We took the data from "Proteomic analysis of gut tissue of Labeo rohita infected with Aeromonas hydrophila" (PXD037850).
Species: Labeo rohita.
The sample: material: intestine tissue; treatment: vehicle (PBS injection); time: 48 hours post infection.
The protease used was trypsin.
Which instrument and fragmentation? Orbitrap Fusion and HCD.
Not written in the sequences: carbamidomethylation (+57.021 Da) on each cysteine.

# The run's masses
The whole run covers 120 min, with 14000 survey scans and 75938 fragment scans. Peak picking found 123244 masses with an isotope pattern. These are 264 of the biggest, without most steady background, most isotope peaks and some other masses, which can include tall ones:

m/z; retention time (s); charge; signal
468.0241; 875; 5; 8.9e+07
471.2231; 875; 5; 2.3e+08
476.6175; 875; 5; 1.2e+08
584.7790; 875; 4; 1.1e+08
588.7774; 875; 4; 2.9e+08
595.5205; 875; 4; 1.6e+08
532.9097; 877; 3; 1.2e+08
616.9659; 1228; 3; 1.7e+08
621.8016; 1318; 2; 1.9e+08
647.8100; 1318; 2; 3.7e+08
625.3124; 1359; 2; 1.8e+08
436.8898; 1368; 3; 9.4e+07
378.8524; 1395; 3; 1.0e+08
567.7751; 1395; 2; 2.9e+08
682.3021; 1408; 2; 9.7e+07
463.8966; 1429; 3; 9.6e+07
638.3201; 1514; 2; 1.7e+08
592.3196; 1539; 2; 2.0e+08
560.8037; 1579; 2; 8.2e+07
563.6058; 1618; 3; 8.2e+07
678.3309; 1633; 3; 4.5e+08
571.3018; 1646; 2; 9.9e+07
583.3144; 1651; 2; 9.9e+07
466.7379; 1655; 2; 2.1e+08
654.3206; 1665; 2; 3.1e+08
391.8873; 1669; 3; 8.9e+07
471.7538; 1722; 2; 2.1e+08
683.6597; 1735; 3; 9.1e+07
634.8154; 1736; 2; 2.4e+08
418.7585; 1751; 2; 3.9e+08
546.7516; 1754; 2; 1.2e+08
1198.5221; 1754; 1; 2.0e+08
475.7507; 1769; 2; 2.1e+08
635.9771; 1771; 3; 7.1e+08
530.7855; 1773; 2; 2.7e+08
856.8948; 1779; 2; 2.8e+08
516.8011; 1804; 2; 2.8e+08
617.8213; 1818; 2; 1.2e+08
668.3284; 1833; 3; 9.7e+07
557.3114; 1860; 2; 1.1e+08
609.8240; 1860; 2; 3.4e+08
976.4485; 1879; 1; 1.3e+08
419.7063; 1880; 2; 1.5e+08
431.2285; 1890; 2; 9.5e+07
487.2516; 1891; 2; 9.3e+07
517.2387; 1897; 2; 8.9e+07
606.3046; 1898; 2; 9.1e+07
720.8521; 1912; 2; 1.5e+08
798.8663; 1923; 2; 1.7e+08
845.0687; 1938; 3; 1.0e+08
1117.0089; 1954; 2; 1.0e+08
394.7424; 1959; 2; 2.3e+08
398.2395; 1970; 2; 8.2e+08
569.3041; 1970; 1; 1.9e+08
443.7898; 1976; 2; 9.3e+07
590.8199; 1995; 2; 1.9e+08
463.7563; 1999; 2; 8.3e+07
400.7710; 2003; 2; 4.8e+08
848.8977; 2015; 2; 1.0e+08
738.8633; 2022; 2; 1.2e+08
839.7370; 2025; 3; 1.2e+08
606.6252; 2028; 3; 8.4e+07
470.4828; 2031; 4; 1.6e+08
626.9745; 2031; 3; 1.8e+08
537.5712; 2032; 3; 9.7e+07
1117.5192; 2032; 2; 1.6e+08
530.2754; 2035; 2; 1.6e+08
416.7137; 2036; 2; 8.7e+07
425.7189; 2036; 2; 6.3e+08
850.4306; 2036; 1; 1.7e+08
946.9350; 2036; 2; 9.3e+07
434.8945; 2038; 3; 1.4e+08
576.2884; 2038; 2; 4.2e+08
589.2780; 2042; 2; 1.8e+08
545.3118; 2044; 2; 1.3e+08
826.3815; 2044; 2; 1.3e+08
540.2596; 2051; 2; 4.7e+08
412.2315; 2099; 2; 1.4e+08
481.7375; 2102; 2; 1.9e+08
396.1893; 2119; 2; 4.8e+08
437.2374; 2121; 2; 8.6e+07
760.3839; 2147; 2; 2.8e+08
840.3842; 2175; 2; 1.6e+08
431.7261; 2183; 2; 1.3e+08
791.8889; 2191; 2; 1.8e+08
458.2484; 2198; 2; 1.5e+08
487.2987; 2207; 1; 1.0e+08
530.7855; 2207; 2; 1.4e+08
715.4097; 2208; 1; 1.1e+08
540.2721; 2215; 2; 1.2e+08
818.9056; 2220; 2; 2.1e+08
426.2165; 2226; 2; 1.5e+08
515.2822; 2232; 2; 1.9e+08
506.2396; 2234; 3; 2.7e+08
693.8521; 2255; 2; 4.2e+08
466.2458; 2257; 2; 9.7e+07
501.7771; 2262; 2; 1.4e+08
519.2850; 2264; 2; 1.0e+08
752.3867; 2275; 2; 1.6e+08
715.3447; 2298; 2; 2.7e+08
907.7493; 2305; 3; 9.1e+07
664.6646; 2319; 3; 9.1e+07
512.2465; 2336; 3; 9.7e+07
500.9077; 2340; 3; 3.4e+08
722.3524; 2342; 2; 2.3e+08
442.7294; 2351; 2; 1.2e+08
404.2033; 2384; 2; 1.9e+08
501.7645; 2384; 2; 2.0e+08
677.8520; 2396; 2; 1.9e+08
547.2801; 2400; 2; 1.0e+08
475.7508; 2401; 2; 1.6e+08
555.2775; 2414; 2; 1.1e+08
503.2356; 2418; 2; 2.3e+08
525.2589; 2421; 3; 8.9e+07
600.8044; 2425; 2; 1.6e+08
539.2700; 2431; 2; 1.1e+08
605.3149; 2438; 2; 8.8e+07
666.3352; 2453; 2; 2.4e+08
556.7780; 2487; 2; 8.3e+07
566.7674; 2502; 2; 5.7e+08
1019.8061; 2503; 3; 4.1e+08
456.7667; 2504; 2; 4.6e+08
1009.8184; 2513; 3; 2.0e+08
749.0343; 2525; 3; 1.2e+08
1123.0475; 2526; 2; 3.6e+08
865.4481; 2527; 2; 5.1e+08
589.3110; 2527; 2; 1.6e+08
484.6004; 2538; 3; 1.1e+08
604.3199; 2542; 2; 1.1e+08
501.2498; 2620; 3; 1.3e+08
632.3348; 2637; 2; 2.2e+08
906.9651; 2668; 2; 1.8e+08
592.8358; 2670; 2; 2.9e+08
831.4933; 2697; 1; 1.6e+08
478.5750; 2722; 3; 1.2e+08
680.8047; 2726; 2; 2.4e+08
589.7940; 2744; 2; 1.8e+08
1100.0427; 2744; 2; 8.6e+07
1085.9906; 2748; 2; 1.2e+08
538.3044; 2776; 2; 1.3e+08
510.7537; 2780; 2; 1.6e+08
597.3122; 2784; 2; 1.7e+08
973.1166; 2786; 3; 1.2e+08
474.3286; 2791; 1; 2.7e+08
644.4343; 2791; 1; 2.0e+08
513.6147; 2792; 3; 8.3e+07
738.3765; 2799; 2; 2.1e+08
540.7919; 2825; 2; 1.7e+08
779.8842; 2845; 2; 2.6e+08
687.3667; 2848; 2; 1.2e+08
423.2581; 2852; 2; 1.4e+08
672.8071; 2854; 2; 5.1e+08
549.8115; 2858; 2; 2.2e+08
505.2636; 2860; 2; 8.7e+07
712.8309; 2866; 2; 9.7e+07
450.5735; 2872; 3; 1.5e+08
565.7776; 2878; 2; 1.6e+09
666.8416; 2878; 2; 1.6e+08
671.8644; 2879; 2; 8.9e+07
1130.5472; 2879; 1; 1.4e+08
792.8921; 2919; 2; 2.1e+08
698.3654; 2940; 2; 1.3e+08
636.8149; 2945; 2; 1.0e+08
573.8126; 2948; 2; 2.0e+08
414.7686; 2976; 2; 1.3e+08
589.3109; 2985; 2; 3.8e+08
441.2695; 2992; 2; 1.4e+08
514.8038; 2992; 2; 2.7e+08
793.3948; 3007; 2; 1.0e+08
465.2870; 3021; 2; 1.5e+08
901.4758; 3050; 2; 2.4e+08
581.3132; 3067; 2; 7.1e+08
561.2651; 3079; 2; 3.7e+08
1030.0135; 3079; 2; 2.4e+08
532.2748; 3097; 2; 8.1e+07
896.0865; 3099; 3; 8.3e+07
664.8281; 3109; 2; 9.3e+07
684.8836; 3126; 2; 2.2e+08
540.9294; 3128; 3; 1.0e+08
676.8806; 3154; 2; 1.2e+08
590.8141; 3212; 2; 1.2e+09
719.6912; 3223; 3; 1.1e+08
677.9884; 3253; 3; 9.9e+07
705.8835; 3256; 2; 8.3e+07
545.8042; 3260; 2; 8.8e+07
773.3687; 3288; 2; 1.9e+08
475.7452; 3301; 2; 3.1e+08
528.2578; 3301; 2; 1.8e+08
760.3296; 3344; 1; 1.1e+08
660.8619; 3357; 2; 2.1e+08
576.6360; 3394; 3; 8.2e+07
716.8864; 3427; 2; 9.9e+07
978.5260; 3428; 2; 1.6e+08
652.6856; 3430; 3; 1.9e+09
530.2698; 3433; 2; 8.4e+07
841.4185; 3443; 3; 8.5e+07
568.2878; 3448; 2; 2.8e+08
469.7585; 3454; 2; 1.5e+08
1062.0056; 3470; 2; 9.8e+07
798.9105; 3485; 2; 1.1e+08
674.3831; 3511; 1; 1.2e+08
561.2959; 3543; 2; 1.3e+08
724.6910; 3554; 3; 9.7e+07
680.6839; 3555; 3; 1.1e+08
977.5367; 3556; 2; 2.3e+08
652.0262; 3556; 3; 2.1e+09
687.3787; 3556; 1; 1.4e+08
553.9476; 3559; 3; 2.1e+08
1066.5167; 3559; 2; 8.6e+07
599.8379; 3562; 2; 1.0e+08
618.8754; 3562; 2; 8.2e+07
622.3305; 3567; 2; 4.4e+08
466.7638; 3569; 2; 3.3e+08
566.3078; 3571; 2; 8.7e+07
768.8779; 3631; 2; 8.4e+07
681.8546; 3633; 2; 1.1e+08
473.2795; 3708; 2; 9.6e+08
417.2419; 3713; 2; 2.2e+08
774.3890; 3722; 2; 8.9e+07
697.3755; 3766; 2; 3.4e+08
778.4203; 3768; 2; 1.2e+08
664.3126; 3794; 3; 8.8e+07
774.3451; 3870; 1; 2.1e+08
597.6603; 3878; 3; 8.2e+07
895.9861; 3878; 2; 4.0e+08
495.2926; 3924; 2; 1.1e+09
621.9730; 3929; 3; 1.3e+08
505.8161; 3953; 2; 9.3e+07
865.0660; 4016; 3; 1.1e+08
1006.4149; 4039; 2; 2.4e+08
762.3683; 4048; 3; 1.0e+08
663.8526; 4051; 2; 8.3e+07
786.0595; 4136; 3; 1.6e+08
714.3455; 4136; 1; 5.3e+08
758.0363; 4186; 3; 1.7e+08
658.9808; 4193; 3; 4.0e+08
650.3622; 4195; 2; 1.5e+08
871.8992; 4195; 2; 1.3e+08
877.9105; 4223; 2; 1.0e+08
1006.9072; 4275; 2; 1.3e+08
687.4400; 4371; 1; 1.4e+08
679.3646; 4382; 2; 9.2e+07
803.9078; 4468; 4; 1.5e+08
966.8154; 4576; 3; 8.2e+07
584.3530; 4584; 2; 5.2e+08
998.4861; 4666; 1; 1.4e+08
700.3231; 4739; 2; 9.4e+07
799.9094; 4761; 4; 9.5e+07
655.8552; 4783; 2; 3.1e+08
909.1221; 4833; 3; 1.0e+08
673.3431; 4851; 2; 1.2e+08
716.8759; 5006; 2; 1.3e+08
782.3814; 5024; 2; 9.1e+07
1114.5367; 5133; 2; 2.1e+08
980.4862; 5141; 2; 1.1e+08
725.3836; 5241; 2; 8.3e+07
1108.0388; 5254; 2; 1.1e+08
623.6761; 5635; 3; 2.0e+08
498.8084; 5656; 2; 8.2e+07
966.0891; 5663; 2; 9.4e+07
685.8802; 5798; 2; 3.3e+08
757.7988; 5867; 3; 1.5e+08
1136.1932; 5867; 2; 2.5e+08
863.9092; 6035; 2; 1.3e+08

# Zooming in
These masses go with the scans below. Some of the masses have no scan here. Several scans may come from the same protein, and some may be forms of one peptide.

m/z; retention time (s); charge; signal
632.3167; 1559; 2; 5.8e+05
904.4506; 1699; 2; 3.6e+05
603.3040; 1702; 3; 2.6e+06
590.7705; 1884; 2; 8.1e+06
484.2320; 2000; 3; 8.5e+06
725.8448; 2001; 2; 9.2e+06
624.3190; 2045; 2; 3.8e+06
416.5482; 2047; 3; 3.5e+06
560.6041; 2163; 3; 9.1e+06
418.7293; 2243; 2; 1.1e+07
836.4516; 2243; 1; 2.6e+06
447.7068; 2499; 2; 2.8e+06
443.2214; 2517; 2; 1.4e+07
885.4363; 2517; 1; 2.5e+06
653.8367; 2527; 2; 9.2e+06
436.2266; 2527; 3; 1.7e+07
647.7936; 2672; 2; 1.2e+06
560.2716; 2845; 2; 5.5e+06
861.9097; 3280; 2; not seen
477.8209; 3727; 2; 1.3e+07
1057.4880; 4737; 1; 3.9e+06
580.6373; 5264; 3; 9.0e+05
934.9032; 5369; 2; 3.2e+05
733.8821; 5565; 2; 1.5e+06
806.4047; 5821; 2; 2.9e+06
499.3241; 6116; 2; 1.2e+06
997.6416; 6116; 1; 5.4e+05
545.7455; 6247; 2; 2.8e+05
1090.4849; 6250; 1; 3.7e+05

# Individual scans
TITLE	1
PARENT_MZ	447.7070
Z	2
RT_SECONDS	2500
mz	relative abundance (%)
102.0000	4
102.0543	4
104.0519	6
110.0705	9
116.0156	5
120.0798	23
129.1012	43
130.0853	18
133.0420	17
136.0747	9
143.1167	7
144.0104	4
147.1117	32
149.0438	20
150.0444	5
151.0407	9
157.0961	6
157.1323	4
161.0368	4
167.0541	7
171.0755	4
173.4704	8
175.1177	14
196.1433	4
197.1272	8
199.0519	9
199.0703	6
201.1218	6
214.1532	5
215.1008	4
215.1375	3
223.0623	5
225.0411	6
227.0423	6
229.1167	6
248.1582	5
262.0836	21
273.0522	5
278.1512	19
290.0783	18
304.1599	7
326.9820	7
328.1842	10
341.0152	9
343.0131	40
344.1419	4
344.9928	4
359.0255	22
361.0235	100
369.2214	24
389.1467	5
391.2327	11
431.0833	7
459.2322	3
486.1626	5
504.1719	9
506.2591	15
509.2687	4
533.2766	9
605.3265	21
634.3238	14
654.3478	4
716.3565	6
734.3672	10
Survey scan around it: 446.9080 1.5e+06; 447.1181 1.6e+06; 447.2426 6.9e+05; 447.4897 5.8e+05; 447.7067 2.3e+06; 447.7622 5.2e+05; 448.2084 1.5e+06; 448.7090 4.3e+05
Annotation: y1 (147.11), y2 (278.15), y3 (391.23), y4 (506.26), y5 (605.33), y6 (734.37), b2 (290.08), b3 (389.15), b4 (504.17), y1-H2O (129.10), y1-NH3 (130.09), y6-H2O (716.36), b4-H2O (486.16), a1 (133.04), a2 (262.08), internal-VDL (328.18), internal-EVD (344.14), immonium E (102.05), immonium M (104.05)
Shortlist:
1. CEVDLMK (99%)

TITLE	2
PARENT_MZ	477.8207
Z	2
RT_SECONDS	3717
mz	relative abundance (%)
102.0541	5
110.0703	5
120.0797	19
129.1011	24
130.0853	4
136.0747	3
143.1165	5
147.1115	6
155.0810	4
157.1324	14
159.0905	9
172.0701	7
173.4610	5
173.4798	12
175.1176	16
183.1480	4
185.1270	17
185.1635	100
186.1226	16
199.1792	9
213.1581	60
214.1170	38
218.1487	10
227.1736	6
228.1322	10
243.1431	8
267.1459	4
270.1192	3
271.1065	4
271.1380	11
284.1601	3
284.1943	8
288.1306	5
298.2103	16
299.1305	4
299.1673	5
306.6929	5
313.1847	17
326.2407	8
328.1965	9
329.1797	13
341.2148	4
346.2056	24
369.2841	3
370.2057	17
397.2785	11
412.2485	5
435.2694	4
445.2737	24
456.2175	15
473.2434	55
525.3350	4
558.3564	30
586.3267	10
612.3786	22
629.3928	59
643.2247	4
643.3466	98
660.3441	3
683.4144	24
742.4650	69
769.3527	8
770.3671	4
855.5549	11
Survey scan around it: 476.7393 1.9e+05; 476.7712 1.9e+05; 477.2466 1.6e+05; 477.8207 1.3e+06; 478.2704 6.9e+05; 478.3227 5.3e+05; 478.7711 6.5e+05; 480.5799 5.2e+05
Annotation: y1 (147.11), y2 (218.15), y3 (346.21), y4 (445.27), y5 (558.36), y6 (629.39), y8 (855.55), b2 (213.16), b3 (326.24), b4 (397.28), y1-H2O (129.10), y1-NH3 (130.09), y3-H2O (328.20), y3-NH3 (329.18), a2 (185.16), a4 (369.28), internal-ALV (284.19), internal-LLA (298.21), internal-VQA (299.17), internal-LVQ (341.21)
Shortlist:
1. VLLALVQAK (99%)

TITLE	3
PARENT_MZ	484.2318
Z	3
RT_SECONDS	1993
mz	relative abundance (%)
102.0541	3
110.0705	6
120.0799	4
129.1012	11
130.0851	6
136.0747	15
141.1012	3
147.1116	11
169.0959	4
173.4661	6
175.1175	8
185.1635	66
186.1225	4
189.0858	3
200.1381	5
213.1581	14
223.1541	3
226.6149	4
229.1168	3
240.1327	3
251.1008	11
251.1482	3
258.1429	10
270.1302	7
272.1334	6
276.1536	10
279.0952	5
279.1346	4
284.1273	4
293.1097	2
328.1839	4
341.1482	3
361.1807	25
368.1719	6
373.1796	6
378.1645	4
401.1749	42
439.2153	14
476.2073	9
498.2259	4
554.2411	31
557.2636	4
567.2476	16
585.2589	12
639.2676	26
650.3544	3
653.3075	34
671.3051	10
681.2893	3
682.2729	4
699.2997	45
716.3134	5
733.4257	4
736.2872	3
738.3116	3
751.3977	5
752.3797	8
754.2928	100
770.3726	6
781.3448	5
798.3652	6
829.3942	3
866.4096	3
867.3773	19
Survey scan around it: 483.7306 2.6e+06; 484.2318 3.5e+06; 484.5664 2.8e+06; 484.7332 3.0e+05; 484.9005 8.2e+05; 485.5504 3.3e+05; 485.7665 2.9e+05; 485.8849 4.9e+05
Annotation: y1 (147.11), y2 (276.15), y3 (439.22), y4 (554.24), y5 (653.31), y6 (752.38), b2 (272.13), b3 (401.17), b4 (498.23), b5 (585.26), b6 (699.30), b7 (798.37), y1-H2O (129.10), y1-NH3 (130.09), y2-H2O (258.14), b5-H2O (567.25), b5-H2O²⁺ (284.13), b6-H2O (681.29), b6-NH3 (682.27), b6-H2O²⁺ (341.15), b7-NH3 (781.34), a3 (373.18), a5 (557.26), a6 (671.31), a7 (770.37), internal-DY-CO (251.10), internal-DY (279.10), internal-YE (293.11), internal-VDY (378.16), immonium E (102.05), immonium Y (136.07)
Shortlist:
1. RDEPSNVVDYEK (99%)

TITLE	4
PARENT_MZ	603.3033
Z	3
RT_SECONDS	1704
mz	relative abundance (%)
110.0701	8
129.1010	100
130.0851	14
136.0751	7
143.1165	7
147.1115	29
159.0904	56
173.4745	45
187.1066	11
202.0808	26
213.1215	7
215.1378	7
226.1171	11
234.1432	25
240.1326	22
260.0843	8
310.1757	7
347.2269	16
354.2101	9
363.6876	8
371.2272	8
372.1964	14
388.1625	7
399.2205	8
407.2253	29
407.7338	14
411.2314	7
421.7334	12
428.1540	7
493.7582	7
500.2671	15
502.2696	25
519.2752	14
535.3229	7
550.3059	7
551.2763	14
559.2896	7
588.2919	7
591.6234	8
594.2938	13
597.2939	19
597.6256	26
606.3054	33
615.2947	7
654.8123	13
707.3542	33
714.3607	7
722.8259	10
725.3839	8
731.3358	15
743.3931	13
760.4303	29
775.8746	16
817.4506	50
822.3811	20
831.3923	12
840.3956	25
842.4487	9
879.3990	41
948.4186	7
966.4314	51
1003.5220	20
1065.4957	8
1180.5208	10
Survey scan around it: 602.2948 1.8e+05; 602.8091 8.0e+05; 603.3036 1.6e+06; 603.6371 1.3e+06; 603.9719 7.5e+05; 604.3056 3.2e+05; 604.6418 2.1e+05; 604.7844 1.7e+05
Annotation: y1 (147.11), y2 (234.14), y3 (347.23), y5 (519.28), y6 (606.31), y7 (707.35), y8 (822.38), y9 (879.40), y10 (966.43), y11 (1065.50), y12 (1180.52), y13²⁺ (654.81), y15²⁺ (775.87), y16²⁺ (840.40), b3 (371.23), b4 (500.27), b6 (743.39), b6²⁺ (372.20), b7 (842.45), b7²⁺ (421.73), b9²⁺ (493.76), b10²⁺ (551.28), b14²⁺ (731.34), b16²⁺ (831.39), y1-H2O (129.10), y1-NH3 (130.09), y6-H2O (588.29), y10-H2O (948.42), b2-H2O (240.13), b6-H2O (725.38), b6-NH3²⁺ (363.69), b14-NH3²⁺ (722.83), parent-H2O³⁺ (597.29), parent-NH3³⁺ (597.63), internal-VS (187.11), internal-SGD (260.08)
Shortlist:
1. KELEKDVSGDTSGDLSK (99%)

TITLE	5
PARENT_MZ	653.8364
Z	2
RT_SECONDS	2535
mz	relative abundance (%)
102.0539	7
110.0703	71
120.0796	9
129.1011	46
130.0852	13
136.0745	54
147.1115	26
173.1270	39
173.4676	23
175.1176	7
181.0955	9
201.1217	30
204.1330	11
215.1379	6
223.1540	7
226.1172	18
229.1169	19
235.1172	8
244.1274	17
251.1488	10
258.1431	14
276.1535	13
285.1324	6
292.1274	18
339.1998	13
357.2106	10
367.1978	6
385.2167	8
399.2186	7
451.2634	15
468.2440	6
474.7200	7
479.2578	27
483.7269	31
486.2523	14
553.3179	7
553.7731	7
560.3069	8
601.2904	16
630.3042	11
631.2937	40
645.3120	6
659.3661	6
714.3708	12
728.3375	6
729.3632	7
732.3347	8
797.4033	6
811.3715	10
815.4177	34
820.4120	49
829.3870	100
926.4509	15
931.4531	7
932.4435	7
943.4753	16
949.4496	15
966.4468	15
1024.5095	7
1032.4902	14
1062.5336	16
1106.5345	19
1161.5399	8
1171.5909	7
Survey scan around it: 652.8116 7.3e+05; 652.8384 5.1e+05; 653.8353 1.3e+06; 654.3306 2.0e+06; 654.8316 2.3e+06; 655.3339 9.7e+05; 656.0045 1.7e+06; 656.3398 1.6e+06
Annotation: y1 (147.11), y3 (385.22), y5 (601.29), y6 (714.37), y7 (815.42), y8 (943.48), y9 (1106.53), y9²⁺ (553.77), b2 (201.12), y1-H2O (129.10), y1-NH3 (130.09), y7-H2O (797.40), y8-NH3 (926.45), a2 (173.13), parent-NH3²⁺ (645.31), immonium E (102.05), immonium H (110.07), immonium Y (136.07)
Shortlist:
1. SLYQTISEHTK (99%)

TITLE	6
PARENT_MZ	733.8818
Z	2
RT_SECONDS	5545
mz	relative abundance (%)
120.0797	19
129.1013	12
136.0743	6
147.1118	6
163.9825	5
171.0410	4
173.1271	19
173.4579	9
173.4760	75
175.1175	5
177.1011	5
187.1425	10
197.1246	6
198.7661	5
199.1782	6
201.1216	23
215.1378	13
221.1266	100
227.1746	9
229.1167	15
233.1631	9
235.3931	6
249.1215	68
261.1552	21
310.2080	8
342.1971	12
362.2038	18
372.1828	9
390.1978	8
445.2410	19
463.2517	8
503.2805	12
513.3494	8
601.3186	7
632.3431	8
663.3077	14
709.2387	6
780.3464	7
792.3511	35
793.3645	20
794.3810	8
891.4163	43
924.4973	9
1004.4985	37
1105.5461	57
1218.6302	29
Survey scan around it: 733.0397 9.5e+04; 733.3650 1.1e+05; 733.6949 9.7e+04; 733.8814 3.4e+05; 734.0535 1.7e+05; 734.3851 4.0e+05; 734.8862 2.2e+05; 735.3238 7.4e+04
Annotation: y1 (147.11), y2 (261.16), y3 (390.20), y4 (503.28), y5 (663.31), y6 (792.35), y7 (891.42), y8 (1004.50), y9 (1105.55), y10 (1218.63), b2 (249.12), b3 (362.20), b4 (463.25), y1-H2O (129.10), y3-H2O (372.18), b4-H2O (445.24), a2 (221.13), internal-LT-CO (187.14), internal-VE-CO (201.12), internal-LT (215.14), internal-VE (229.12), internal-LVE (342.20), immonium F (120.08)
Shortlist:
1. TFLTLVECLENK (99%)

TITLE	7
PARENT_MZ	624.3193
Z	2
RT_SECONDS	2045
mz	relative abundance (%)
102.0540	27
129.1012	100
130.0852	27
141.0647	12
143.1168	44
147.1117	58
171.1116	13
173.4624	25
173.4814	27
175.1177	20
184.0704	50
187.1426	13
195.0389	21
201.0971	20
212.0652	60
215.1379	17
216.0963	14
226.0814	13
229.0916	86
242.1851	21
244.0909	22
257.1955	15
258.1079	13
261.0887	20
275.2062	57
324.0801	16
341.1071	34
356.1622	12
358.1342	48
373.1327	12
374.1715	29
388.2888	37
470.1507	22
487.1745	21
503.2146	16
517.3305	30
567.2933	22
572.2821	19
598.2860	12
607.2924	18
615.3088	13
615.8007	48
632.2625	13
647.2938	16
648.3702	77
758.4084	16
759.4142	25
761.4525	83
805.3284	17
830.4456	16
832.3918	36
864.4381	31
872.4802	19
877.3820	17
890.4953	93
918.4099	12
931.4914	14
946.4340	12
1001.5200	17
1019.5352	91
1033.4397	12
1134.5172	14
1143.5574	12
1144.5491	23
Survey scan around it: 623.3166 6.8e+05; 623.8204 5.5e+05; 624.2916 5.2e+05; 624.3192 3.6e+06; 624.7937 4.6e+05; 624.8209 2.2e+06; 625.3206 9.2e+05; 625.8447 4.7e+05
Annotation: y1 (147.11), y2 (275.21), y3 (388.29), y4 (517.33), y5 (648.37), y6 (761.45), y7 (890.50), y8 (1019.54), y9²⁺ (567.29), b2 (229.09), b3 (358.13), b4 (487.17), y1-H2O (129.10), y1-NH3 (130.09), y2-H2O (257.20), y7-H2O (872.48), y8-H2O (1001.52), b2-NH3 (212.07), b3-NH3 (341.11), b4-NH3 (470.15), a2 (201.10), parent-H2O²⁺ (615.31), parent-NH3²⁺ (615.80), internal-NE-CO (216.10), internal-NE-H2O (226.08), internal-IK (242.19), internal-NE (244.09), internal-ME (261.09), internal-ELM-H2O (356.16), internal-NEE (373.13), internal-ELM (374.17), internal-EELM (503.21), immonium E (102.05)
Shortlist:
1. NNEELMEIKK (99%)

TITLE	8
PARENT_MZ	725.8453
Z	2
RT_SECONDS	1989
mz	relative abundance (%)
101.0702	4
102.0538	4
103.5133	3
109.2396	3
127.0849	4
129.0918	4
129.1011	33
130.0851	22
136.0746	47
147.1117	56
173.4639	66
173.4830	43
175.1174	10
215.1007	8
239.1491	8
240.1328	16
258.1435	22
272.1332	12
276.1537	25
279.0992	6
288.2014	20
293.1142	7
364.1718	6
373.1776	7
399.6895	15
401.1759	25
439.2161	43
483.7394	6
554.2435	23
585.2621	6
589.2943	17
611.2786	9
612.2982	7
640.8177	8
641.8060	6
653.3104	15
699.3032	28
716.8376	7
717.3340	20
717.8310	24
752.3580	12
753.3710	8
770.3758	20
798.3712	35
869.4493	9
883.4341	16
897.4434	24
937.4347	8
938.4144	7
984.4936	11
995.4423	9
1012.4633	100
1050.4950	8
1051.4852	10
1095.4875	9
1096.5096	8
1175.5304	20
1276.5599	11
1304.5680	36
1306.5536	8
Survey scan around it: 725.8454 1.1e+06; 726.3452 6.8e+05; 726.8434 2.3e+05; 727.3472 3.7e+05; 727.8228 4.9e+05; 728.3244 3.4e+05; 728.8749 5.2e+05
The same neutral mass as scan 3, in a different charge state and at about the same time. Shared peaks include that scan's b5, b6, b7, y1, y2, y3, y4 and y5.
Annotation: y1 (147.11), y2 (276.15), y3 (439.22), y4 (554.24), y5 (653.31), y9 (1050.50), b2 (272.13), b3 (401.18), b5 (585.26), b6 (699.30), b7 (798.37), b7²⁺ (399.69), b8 (897.44), b9 (1012.46), b10 (1175.53), b11 (1304.57), y1-H2O (129.10), y1-NH3 (130.09), y2-H2O (258.14), y11-H2O (1276.56), b9-NH3 (995.44), a3 (373.18), a7 (770.38), parent-H2O²⁺ (716.84), parent-NH3²⁺ (717.33), internal-VD (215.10), internal-YE (293.11), internal-PSNVVD (612.30), immonium E (102.05), immonium Y (136.07), parent-NH3²⁺ iso1 (717.83)
Shortlist:
1. RDEPSNVVDYEK (99%)

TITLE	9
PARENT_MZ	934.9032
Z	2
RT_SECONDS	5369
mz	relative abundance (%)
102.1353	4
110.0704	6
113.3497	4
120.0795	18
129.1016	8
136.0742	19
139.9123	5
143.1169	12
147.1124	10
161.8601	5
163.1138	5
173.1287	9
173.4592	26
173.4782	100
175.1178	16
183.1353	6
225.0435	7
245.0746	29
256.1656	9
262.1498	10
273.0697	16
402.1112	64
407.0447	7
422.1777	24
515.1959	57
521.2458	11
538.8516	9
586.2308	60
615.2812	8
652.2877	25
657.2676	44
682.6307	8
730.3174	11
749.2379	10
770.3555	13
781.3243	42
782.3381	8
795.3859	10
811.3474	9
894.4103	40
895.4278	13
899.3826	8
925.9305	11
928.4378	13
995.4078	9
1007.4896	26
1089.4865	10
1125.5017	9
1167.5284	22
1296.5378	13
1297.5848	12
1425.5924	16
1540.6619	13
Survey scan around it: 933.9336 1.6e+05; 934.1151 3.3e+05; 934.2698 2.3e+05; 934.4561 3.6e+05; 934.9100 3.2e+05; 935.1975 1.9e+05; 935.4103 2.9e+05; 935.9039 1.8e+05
Annotation: y1 (175.12), y2 (262.15), y3 (422.18), y4 (521.25), y5 (652.29), y6 (781.32), y7 (894.41), y8 (1007.49), y9 (1167.53), y11 (1425.59), y12 (1540.66), a2 (143.12)
Shortlist:
1. GLGTDEECLIEMVCSR (90%)

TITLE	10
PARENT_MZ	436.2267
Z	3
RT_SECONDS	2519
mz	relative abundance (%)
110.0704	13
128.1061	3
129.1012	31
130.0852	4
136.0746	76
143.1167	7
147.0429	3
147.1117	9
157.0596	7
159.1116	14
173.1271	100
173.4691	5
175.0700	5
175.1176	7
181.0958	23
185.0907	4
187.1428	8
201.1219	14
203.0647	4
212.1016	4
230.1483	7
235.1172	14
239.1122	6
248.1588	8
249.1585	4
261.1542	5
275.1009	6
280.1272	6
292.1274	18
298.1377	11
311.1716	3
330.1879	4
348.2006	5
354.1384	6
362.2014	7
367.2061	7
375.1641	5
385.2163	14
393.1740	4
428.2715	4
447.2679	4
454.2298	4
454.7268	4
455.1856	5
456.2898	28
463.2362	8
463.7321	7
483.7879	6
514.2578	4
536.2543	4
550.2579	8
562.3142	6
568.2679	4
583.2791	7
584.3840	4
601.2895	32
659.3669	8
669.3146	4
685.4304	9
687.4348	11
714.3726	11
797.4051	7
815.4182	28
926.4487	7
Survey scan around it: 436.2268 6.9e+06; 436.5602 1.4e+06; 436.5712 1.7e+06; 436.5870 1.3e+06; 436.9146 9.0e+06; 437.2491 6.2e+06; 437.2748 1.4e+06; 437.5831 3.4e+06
The same neutral mass as scan 5, at another charge and at about the same time. The peaks in common include that scan's b2, y1, y3, y5, y6 and y7.
Annotation: y1 (147.11), y2 (248.16), y3 (385.22), y4 (514.26), y5 (601.29), y6 (714.37), y7 (815.42), b2 (201.12), y1-H2O (129.10), y1-NH3 (130.09), y2-H2O (230.15), y3-H2O (367.21), y5-H2O (583.28), y7-H2O (797.41), y8-NH3 (926.45), y8-H2O²⁺ (463.24), y8-NH3²⁺ (463.73), a2 (173.13), internal-HT (239.11), internal-YQ (292.13), internal-SEH (354.14), internal-YQT-H2O (375.16), internal-YQT (393.17), internal-SEHT (455.19), immonium H (110.07), immonium Y (136.07)
Shortlist:
1. SLYQTISEHTK (99%)

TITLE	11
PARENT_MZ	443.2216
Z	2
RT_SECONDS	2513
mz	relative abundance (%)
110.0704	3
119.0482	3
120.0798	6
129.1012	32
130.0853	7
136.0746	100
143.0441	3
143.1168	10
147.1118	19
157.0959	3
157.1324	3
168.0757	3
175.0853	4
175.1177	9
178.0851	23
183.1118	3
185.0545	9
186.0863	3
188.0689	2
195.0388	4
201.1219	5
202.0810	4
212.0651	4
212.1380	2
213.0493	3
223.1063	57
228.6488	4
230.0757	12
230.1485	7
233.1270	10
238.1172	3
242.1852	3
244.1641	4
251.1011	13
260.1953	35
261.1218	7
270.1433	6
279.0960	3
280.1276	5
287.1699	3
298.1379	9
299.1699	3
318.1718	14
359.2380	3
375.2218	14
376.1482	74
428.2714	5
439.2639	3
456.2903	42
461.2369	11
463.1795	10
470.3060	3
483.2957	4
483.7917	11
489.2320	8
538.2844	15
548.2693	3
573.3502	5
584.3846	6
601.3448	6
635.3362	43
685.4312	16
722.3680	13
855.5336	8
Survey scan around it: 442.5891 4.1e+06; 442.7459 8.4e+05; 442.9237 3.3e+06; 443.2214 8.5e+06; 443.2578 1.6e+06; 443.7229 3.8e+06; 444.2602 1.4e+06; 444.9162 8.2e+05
Annotation: y1 (147.11), y2 (260.20), y3 (375.22), y4 (538.28), y5 (635.34), y5²⁺ (318.17), y6 (722.37), b2 (251.10), y1-H2O (129.10), y1-NH3 (130.09), y2-H2O (242.19), a2 (223.11), internal-PY-CO (233.13), internal-PY (261.12), internal-YD (279.10), internal-PYD (376.15), internal-SPYD (463.18), internal-PYDI (489.23), immonium Y (136.07)
Shortlist:
1. YSPYDIK (99%)

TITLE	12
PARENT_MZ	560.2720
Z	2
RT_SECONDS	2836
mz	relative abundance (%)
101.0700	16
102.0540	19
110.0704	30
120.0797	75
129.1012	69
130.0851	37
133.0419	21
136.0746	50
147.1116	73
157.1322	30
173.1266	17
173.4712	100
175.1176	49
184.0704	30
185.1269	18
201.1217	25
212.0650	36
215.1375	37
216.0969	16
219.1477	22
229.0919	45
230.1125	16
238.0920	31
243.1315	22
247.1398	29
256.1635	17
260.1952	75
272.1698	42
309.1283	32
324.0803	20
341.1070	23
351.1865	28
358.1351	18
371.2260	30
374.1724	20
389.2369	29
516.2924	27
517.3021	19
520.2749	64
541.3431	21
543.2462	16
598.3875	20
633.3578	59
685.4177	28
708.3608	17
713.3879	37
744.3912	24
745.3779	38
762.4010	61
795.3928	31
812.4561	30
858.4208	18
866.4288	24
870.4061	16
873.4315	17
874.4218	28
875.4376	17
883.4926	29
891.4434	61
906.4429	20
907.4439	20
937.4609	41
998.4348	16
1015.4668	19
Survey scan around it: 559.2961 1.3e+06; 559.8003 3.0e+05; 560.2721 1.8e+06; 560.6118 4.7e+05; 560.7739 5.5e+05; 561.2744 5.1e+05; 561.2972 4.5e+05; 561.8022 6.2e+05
Relative to scan 7, the neutral mass is about 128.09 Da lighter. Shared peaks include scan 7's b2, b3 and y1. Shifted by that mass: that scan's y3 to 260.20 (y2 here), y4 to 389.24 (y3 here), y5 to 520.27 (y4 here), y6 to 633.36 (y5 here), y7 to 762.40 (y6 here).
Annotation: y1 (147.11), y2 (260.20), y3 (389.24), y4 (520.27), y5 (633.36), y6 (762.40), y7 (891.44), b2 (229.09), b3 (358.14), y1-H2O (129.10), y1-NH3 (130.09), y3-H2O (371.23), y6-H2O (744.39), y6-NH3 (745.38), y7-H2O (873.43), y7-NH3 (874.42), b2-NH3 (212.07), b3-NH3 (341.11), internal-ELM (374.17), immonium E (102.05)
Shortlist:
1. NNEELMEIK (99%)

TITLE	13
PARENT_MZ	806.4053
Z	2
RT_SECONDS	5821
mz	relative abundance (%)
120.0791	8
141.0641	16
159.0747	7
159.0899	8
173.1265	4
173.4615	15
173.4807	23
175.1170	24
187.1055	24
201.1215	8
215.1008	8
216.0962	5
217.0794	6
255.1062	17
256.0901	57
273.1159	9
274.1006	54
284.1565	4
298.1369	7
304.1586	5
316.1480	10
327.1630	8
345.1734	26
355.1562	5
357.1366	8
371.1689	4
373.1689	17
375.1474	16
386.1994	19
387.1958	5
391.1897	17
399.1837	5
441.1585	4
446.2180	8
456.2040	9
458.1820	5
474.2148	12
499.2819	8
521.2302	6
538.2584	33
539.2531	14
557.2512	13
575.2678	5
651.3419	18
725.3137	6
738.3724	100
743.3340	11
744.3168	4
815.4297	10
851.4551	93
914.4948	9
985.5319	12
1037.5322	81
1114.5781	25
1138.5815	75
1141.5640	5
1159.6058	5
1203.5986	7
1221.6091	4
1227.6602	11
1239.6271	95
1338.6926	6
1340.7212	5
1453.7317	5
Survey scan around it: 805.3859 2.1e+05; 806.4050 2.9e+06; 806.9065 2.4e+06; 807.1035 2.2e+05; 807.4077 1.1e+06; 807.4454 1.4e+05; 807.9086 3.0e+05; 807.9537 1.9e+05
Annotation: y1 (175.12), y2 (304.16), y3 (391.19), y4 (538.26), y5 (651.34), y6 (738.37), y7 (851.46), y8 (1037.53), y9 (1138.58), y10 (1239.63), y11 (1338.69), y12 (1453.73), b2 (159.07), b3 (274.10), b4 (373.17), b5 (474.21), b6 (575.27), b11 (1221.61), y4-NH3 (521.23), b2-H2O (141.06), b3-H2O (256.09), b4-H2O (355.16), b5-H2O (456.20), b6-H2O (557.25), b7-H2O (743.33), b11-H2O (1203.60), a4 (345.17), a5 (446.22), internal-VT-CO (173.13), internal-DV-CO (187.11), internal-VT (201.12), internal-DV (215.10), internal-TD (217.08), internal-TDV-H2O (298.14), internal-TDV (316.15), immonium F (120.08), immonium W (159.09)
Shortlist:
1. GTDVTTWISIFSER (99%)

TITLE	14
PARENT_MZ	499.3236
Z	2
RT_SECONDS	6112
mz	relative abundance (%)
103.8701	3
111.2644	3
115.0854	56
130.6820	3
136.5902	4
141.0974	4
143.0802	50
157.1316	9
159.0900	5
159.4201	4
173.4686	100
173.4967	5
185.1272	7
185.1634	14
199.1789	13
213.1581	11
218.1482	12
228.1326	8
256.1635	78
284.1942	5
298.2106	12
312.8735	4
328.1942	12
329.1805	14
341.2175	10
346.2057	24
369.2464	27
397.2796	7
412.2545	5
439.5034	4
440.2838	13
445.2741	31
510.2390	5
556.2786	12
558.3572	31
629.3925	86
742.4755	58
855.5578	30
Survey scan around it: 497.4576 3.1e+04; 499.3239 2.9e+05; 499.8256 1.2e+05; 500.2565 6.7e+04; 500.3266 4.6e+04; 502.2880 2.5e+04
Compared with scan 2, the neutral mass is about 43.01 Da heavier. The peaks in common include scan 2's y2, y3, y4, y5, y6 and y8. Shifted by that mass: that scan's b2 to 256.16, b3 to 369.25, b4 to 440.28.
Annotation: y2 (218.15), y3 (346.21), y4 (445.27), y5 (558.36), y6 (629.39), y7 (742.48), y8 (855.56), b1 (143.08), b2 (256.16), b3 (369.25), b4 (440.28), y3-H2O (328.19), y3-NH3 (329.18), a1 (115.09), internal-LA-CO (157.13), internal-LA (185.13), internal-LV-CO (185.16), internal-LV (213.16), internal-VQ (228.13), internal-ALV (284.19), internal-LLA (298.21), internal-LVQ (341.22), internal-LALV (397.28), internal-ALVQ (412.25)
Shortlist:
1. [Carbamyl]-VLLALVQAK (90%)

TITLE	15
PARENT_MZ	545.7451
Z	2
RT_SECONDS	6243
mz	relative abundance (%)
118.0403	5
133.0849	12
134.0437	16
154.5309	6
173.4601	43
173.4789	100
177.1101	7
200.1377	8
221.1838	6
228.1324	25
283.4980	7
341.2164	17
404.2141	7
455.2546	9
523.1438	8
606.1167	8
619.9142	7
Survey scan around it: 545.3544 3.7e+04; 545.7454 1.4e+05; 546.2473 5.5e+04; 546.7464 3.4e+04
Annotation: y1 (134.04), y5 (523.14), b2 (228.13), b3 (341.22), b4 (455.25), a2 (200.14)
Shortlist:
1. [Carbamyl]-ALLNLCGGDD (85%)

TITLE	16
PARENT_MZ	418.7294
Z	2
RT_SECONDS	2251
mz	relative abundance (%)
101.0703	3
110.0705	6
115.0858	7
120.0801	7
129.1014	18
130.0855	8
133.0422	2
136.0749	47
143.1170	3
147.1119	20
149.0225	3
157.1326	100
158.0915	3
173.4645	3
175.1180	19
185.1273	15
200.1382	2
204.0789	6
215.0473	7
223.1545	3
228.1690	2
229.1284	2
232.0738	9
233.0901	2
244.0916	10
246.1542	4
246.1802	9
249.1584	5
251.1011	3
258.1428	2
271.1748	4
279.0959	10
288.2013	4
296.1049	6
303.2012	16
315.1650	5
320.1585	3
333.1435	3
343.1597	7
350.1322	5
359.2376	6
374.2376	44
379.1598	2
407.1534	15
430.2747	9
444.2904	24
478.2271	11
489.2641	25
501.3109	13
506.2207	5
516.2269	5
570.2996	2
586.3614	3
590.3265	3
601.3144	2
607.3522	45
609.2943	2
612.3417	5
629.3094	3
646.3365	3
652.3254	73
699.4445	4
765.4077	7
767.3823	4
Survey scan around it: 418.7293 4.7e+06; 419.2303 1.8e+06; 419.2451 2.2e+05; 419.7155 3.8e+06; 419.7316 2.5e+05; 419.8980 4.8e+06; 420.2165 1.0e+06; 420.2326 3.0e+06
Annotation: y1 (147.11), y2 (246.18), y3 (303.20), y4 (374.24), y5 (489.26), y6 (652.33), y7 (765.41), b2 (185.13), y1-H2O (129.10), y1-NH3 (130.09), y2-H2O (228.17), a2 (157.13), internal-DAG (244.09), internal-YD-CO (251.10), internal-YD (279.10), internal-DAGV (343.16), internal-YDA (350.13), internal-YDAG (407.15), immonium Y (136.07)
Shortlist:
1. ALYDAGVK (99%)

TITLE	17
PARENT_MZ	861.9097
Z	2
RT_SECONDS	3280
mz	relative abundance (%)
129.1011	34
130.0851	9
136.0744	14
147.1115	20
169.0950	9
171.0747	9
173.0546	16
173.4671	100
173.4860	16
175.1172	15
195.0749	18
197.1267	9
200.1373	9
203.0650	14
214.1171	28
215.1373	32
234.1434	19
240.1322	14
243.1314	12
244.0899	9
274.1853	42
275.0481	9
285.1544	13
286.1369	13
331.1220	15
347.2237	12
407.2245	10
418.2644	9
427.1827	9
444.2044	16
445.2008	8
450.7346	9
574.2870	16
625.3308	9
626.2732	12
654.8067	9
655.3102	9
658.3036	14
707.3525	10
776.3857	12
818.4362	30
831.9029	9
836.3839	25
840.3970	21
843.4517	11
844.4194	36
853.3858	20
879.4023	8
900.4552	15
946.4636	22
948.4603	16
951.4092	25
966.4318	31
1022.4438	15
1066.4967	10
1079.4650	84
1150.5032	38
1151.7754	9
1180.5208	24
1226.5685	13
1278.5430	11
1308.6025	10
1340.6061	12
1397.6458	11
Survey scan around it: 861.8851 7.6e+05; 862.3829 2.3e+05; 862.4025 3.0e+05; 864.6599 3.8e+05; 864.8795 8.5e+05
Compared with scan 4, the neutral mass is about 85.08 Da lighter. The peaks in common include that scan's y1, y2, y3, y7, y9, y10, y12 and y13²⁺. Moved by the same mass: scan 4's b3 to 286.14 (b2 here), b6 to 658.30 (b5 here).
Annotation: y1 (147.11), y2 (234.14), y3 (347.22), y7 (707.35), y9 (879.40), y10 (966.43), y12 (1180.52), y13 (1308.60), y13²⁺ (654.81), b1 (173.05), b2 (286.14), b5 (658.30), y1-H2O (129.10), y1-NH3 (130.09), parent-NH3²⁺ (853.39), y13²⁺ iso1 (655.31)
Shortlist:
1. [Carbamyl]-ELEKDVSGDTSGDLSK (90%)

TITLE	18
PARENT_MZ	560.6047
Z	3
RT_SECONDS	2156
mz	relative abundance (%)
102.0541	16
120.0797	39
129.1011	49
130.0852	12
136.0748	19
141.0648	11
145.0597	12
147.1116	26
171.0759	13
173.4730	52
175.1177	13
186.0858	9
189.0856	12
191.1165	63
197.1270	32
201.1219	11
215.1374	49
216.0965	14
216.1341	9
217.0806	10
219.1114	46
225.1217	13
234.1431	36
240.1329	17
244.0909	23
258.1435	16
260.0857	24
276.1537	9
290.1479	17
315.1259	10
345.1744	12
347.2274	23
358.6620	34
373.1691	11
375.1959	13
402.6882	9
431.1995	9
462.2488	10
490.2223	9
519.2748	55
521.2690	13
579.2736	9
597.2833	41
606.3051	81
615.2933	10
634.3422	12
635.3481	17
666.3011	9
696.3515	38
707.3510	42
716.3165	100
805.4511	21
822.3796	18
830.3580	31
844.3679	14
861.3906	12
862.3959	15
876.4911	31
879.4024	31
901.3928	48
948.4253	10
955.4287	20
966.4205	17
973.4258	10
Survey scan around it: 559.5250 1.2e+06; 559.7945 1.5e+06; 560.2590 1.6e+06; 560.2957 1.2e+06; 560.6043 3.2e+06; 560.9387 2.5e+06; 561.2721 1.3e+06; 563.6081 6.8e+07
Relative to scan 17, this peptide measures about 43.01 Da lighter. The peaks in common include that scan's y1, y2, y3, y7, y9 and y10. Shifted by that mass: scan 17's b5 to 615.29.
Annotation: y1 (147.11), y2 (234.14), y3 (347.23), y4 (462.25), y5 (519.27), y6 (606.31), y7 (707.35), y8 (822.38), y9 (879.40), y10 (966.42), b5 (615.29), y1-H2O (129.10), y1-NH3 (130.09), y2-H2O (216.13), y7-H2O²⁺ (345.17), y8-H2O²⁺ (402.69), y9-H2O (861.39), y9-H2O²⁺ (431.20), y10-H2O (948.43), b2-H2O (225.12), b5-H2O (597.28), b6-H2O (696.35), b9-H2O (955.43), a1 (102.05), a2 (215.14), internal-SG (145.06), internal-TS-H2O (171.08), internal-TS (189.09), internal-LS (201.12), internal-DT (217.08), internal-EK-H2O (240.13), internal-EK (258.14), internal-SGD (260.09), internal-EKD (373.17)
Shortlist:
1. ELEKDVSGDTSGDLSK (99%)
Probably co-isolated: AFANPEDAER (2+, m/z 560.26): y1 (175.12), b2 (219.11), b3 (290.15), y3 (375.20), y4 (490.22), y6 (716.32), y7 (830.36), y8 (901.39)

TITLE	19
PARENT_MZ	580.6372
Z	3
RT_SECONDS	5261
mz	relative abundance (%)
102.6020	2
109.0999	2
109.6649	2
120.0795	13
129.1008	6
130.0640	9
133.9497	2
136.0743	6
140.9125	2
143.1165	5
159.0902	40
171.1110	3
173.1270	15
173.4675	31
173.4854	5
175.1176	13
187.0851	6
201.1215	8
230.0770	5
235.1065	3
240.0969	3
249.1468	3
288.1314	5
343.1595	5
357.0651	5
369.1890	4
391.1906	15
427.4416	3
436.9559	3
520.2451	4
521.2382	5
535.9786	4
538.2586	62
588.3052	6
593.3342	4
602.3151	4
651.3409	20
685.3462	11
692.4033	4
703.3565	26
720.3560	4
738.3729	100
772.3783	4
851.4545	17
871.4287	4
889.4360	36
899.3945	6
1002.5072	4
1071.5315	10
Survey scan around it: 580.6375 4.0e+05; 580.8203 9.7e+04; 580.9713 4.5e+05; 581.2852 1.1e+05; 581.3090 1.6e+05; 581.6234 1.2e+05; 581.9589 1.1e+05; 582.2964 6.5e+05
Against scan 13, the neutral mass is about 128.09 Da heavier. The peaks in common include scan 13's y1, y3, y4, y5, y6 and y7. Shifted by that mass: that scan's b5 to 602.32 (b6 here), b6 to 703.36 (b7 here).
Annotation: y1 (175.12), y3 (391.19), y4 (538.26), y5 (651.34), y6 (738.37), y7 (851.45), b6 (602.32), b7 (703.36), b8 (889.44), y4-H2O (520.25), y6-H2O (720.36), b7-H2O (685.35), b8-H2O (871.43), b10-H2O (1071.53), internal-VT-CO (173.13), internal-VT (201.12), internal-FS (235.11), internal-TW (288.13), immonium F (120.08), immonium W (159.09)
Shortlist:
1. KGTDVTTWISIFSER (99%)

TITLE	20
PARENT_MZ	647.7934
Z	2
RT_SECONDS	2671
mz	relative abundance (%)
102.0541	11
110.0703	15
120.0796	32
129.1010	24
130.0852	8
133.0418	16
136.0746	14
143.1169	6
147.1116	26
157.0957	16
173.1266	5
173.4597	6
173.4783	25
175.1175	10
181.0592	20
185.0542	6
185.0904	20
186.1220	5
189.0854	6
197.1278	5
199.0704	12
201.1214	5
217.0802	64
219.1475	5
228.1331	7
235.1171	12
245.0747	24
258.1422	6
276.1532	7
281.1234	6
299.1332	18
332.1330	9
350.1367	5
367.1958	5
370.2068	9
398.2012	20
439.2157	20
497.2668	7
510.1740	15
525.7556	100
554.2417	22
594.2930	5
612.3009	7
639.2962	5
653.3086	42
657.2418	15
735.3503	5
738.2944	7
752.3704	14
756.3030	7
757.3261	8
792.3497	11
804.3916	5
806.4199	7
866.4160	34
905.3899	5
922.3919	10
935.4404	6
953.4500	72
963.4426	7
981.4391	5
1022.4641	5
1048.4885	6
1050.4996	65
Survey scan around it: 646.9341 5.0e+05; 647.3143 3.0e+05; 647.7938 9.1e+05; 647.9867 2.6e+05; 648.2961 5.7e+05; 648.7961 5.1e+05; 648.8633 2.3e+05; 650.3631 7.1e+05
Against scan 3, this peptide measures about 156.10 Da lighter. The peaks in common include scan 3's y1, y2, y3, y4, y5 and y6. Shifted by that mass: scan 3's b3 to 245.07 (b2 here).
Annotation: y1 (147.11), y2 (276.15), y3 (439.22), y4 (554.24), y5 (653.31), y6 (752.37), y7 (866.42), y8 (953.45), y9 (1050.50), y9²⁺ (525.76), b2 (245.07), y1-H2O (129.10), y1-NH3 (130.09), y2-H2O (258.14), y6-NH3 (735.35), y8-H2O (935.44), a2 (217.08), internal-PS-CO (157.10), internal-PS (185.09), internal-PSN-H2O (281.12), internal-PSN (299.13), internal-PSNV (398.20), internal-PSNVV (497.27), immonium E (102.05), immonium Y (136.07)
Shortlist:
1. DEPSNVVDYEK (99%)
Probably co-isolated: HPDCFVCTECEENLK (3+, m/z 646.60): b2 (235.12), b4 (510.17), b5 (657.24), b6 (756.30), y6 (792.35)

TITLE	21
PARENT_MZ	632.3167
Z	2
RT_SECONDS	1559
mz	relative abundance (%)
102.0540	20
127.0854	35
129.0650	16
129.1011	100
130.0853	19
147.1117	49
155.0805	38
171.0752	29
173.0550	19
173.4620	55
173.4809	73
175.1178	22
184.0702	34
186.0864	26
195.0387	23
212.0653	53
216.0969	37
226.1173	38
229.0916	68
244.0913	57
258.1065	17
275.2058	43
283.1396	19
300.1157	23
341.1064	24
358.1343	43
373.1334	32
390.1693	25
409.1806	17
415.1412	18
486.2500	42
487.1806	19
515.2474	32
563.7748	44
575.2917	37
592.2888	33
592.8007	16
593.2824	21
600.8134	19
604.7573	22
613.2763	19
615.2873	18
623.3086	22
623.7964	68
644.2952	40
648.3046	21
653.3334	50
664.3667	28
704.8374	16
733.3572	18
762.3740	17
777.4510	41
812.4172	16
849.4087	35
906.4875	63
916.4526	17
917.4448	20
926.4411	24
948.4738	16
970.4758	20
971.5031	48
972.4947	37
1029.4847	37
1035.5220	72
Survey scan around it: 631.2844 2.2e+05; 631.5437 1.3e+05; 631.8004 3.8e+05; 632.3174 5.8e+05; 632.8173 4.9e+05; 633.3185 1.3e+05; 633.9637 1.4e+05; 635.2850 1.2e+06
Relative to scan 7, the neutral mass is about 15.99 Da heavier. Recurring here: that scan's b2, b3, b4, y1 and y2. Moved by the same mass, divided by the ion's charge: scan 7's y5 to 664.37, y6 to 777.45, y7 to 906.49, y8 to 1035.52, y9²⁺ to 575.29.
Annotation: y1 (147.11), y2 (275.21), y5 (664.37), y6 (777.45), y7 (906.49), y8 (1035.52), y9²⁺ (575.29), b2 (229.09), b3 (358.13), b4 (487.18), y1-H2O (129.10), y1-NH3 (130.09), b2-NH3 (212.07), b3-NH3 (341.11), parent-H2O²⁺ (623.31), parent-NH3²⁺ (623.80), internal-NEE (373.13), internal-ELM[Oxidation] (390.17), immonium E (102.05)
Shortlist:
1. NNEELM[Oxidation]EIKK (99%)

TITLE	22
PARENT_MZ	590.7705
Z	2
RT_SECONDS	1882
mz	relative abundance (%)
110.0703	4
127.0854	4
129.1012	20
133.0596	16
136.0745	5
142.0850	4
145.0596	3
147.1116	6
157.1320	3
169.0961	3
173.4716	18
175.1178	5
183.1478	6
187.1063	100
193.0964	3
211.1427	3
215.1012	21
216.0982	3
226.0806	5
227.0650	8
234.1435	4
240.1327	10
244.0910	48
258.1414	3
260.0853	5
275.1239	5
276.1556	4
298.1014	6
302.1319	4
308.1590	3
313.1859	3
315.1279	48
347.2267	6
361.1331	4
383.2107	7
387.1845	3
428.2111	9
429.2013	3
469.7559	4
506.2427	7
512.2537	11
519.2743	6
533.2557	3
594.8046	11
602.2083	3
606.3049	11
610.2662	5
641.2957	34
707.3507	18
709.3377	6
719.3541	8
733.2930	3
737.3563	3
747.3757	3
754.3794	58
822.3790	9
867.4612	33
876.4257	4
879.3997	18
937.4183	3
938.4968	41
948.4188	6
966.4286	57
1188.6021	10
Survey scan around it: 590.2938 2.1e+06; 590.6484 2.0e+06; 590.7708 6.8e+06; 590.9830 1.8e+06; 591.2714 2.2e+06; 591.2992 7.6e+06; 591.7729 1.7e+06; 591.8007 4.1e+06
Relative to scan 18, the neutral mass is about 499.27 Da lighter. Shared peaks include scan 18's y2, y3, y5, y6, y7, y8, y9 and y10.
Annotation: y1 (147.11), y2 (234.14), y3 (347.23), y5 (519.27), y6 (606.30), y7 (707.35), y8 (822.38), y9 (879.40), y10 (966.43), y11²⁺ (533.26), b2 (215.10), b3 (302.13), y1-H2O (129.10), y10-H2O (948.42), a2 (187.11), internal-SGD (260.09), internal-SGDT (361.13)
Shortlist:
1. DVSGDTSGDLSK (99%)

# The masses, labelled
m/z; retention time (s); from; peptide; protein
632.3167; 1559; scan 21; NNEELM[Oxidation]EIKK; Annexin (A0A498L6W7)
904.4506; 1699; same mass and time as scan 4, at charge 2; KELEKDVSGDTSGDLSK; Annexin (A0A498L6W7)
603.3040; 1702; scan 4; KELEKDVSGDTSGDLSK; Annexin (A0A498L6W7)
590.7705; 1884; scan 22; DVSGDTSGDLSK; Annexin (A0A498L6W7)
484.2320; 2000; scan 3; RDEPSNVVDYEK; Annexin (A0A498L6W7)
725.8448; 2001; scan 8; RDEPSNVVDYEK; Annexin (A0A498L6W7)
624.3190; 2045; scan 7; NNEELMEIKK; Annexin (A0A498L6W7)
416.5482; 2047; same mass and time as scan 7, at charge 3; NNEELMEIKK; Annexin (A0A498L6W7)
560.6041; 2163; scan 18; ELEKDVSGDTSGDLSK; Annexin (A0A498L6W7)
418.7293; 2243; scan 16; ALYDAGVK; Annexin (A0A498L6W7)
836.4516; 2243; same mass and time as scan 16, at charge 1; ALYDAGVK; Annexin (A0A498L6W7)
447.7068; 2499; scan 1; CEVDLMK; Annexin (A0A498L6W7)
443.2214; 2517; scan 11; YSPYDIK; Annexin (A0A498L6W7)
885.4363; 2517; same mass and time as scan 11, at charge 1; YSPYDIK; Annexin (A0A498L6W7)
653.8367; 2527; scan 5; SLYQTISEHTK; Annexin (A0A498L6W7)
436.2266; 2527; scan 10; SLYQTISEHTK; Annexin (A0A498L6W7)
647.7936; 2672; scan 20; DEPSNVVDYEK; Annexin (A0A498L6W7)
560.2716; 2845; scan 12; NNEELMEIK; Annexin (A0A498L6W7)
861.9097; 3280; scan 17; [Carbamyl]-ELEKDVSGDTSGDLSK; Annexin (A0A498L6W7)
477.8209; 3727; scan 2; VLLALVQAK; Annexin (A0A498L6W7)
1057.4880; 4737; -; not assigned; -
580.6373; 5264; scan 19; KGTDVTTWISIFSER; Annexin (A0A498L6W7)
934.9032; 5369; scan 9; GLGTDEECLIEMVCSR; Annexin (A0A498L6W7)
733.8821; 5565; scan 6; TFLTLVECLENK; Annexin (A0A498L6W7)
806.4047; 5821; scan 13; GTDVTTWISIFSER; Annexin (A0A498L6W7)
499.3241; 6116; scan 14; [Carbamyl]-VLLALVQAK; Annexin (A0A498L6W7)
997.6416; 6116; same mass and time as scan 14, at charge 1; [Carbamyl]-VLLALVQAK; Annexin (A0A498L6W7)
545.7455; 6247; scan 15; [Carbamyl]-ALLNLCGGDD; Annexin (A0A498L6W7)
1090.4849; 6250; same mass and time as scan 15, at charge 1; [Carbamyl]-ALLNLCGGDD; Annexin (A0A498L6W7)

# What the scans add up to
- Scans 1, 2, 3, 4, 5, 6, 7, 8, 9, 10, 11, 12, 13, 14, 15, 16, 17, 18, 19, 20, 21 and 22: 17 peptides of Annexin (ROHU_034122, A0A498L6W7). These scans cover residues 119-144, 152-189, 196-203, 205-219, 234-240, 254-265, 295-301, 313-323 and 329-338 of its 338 residues.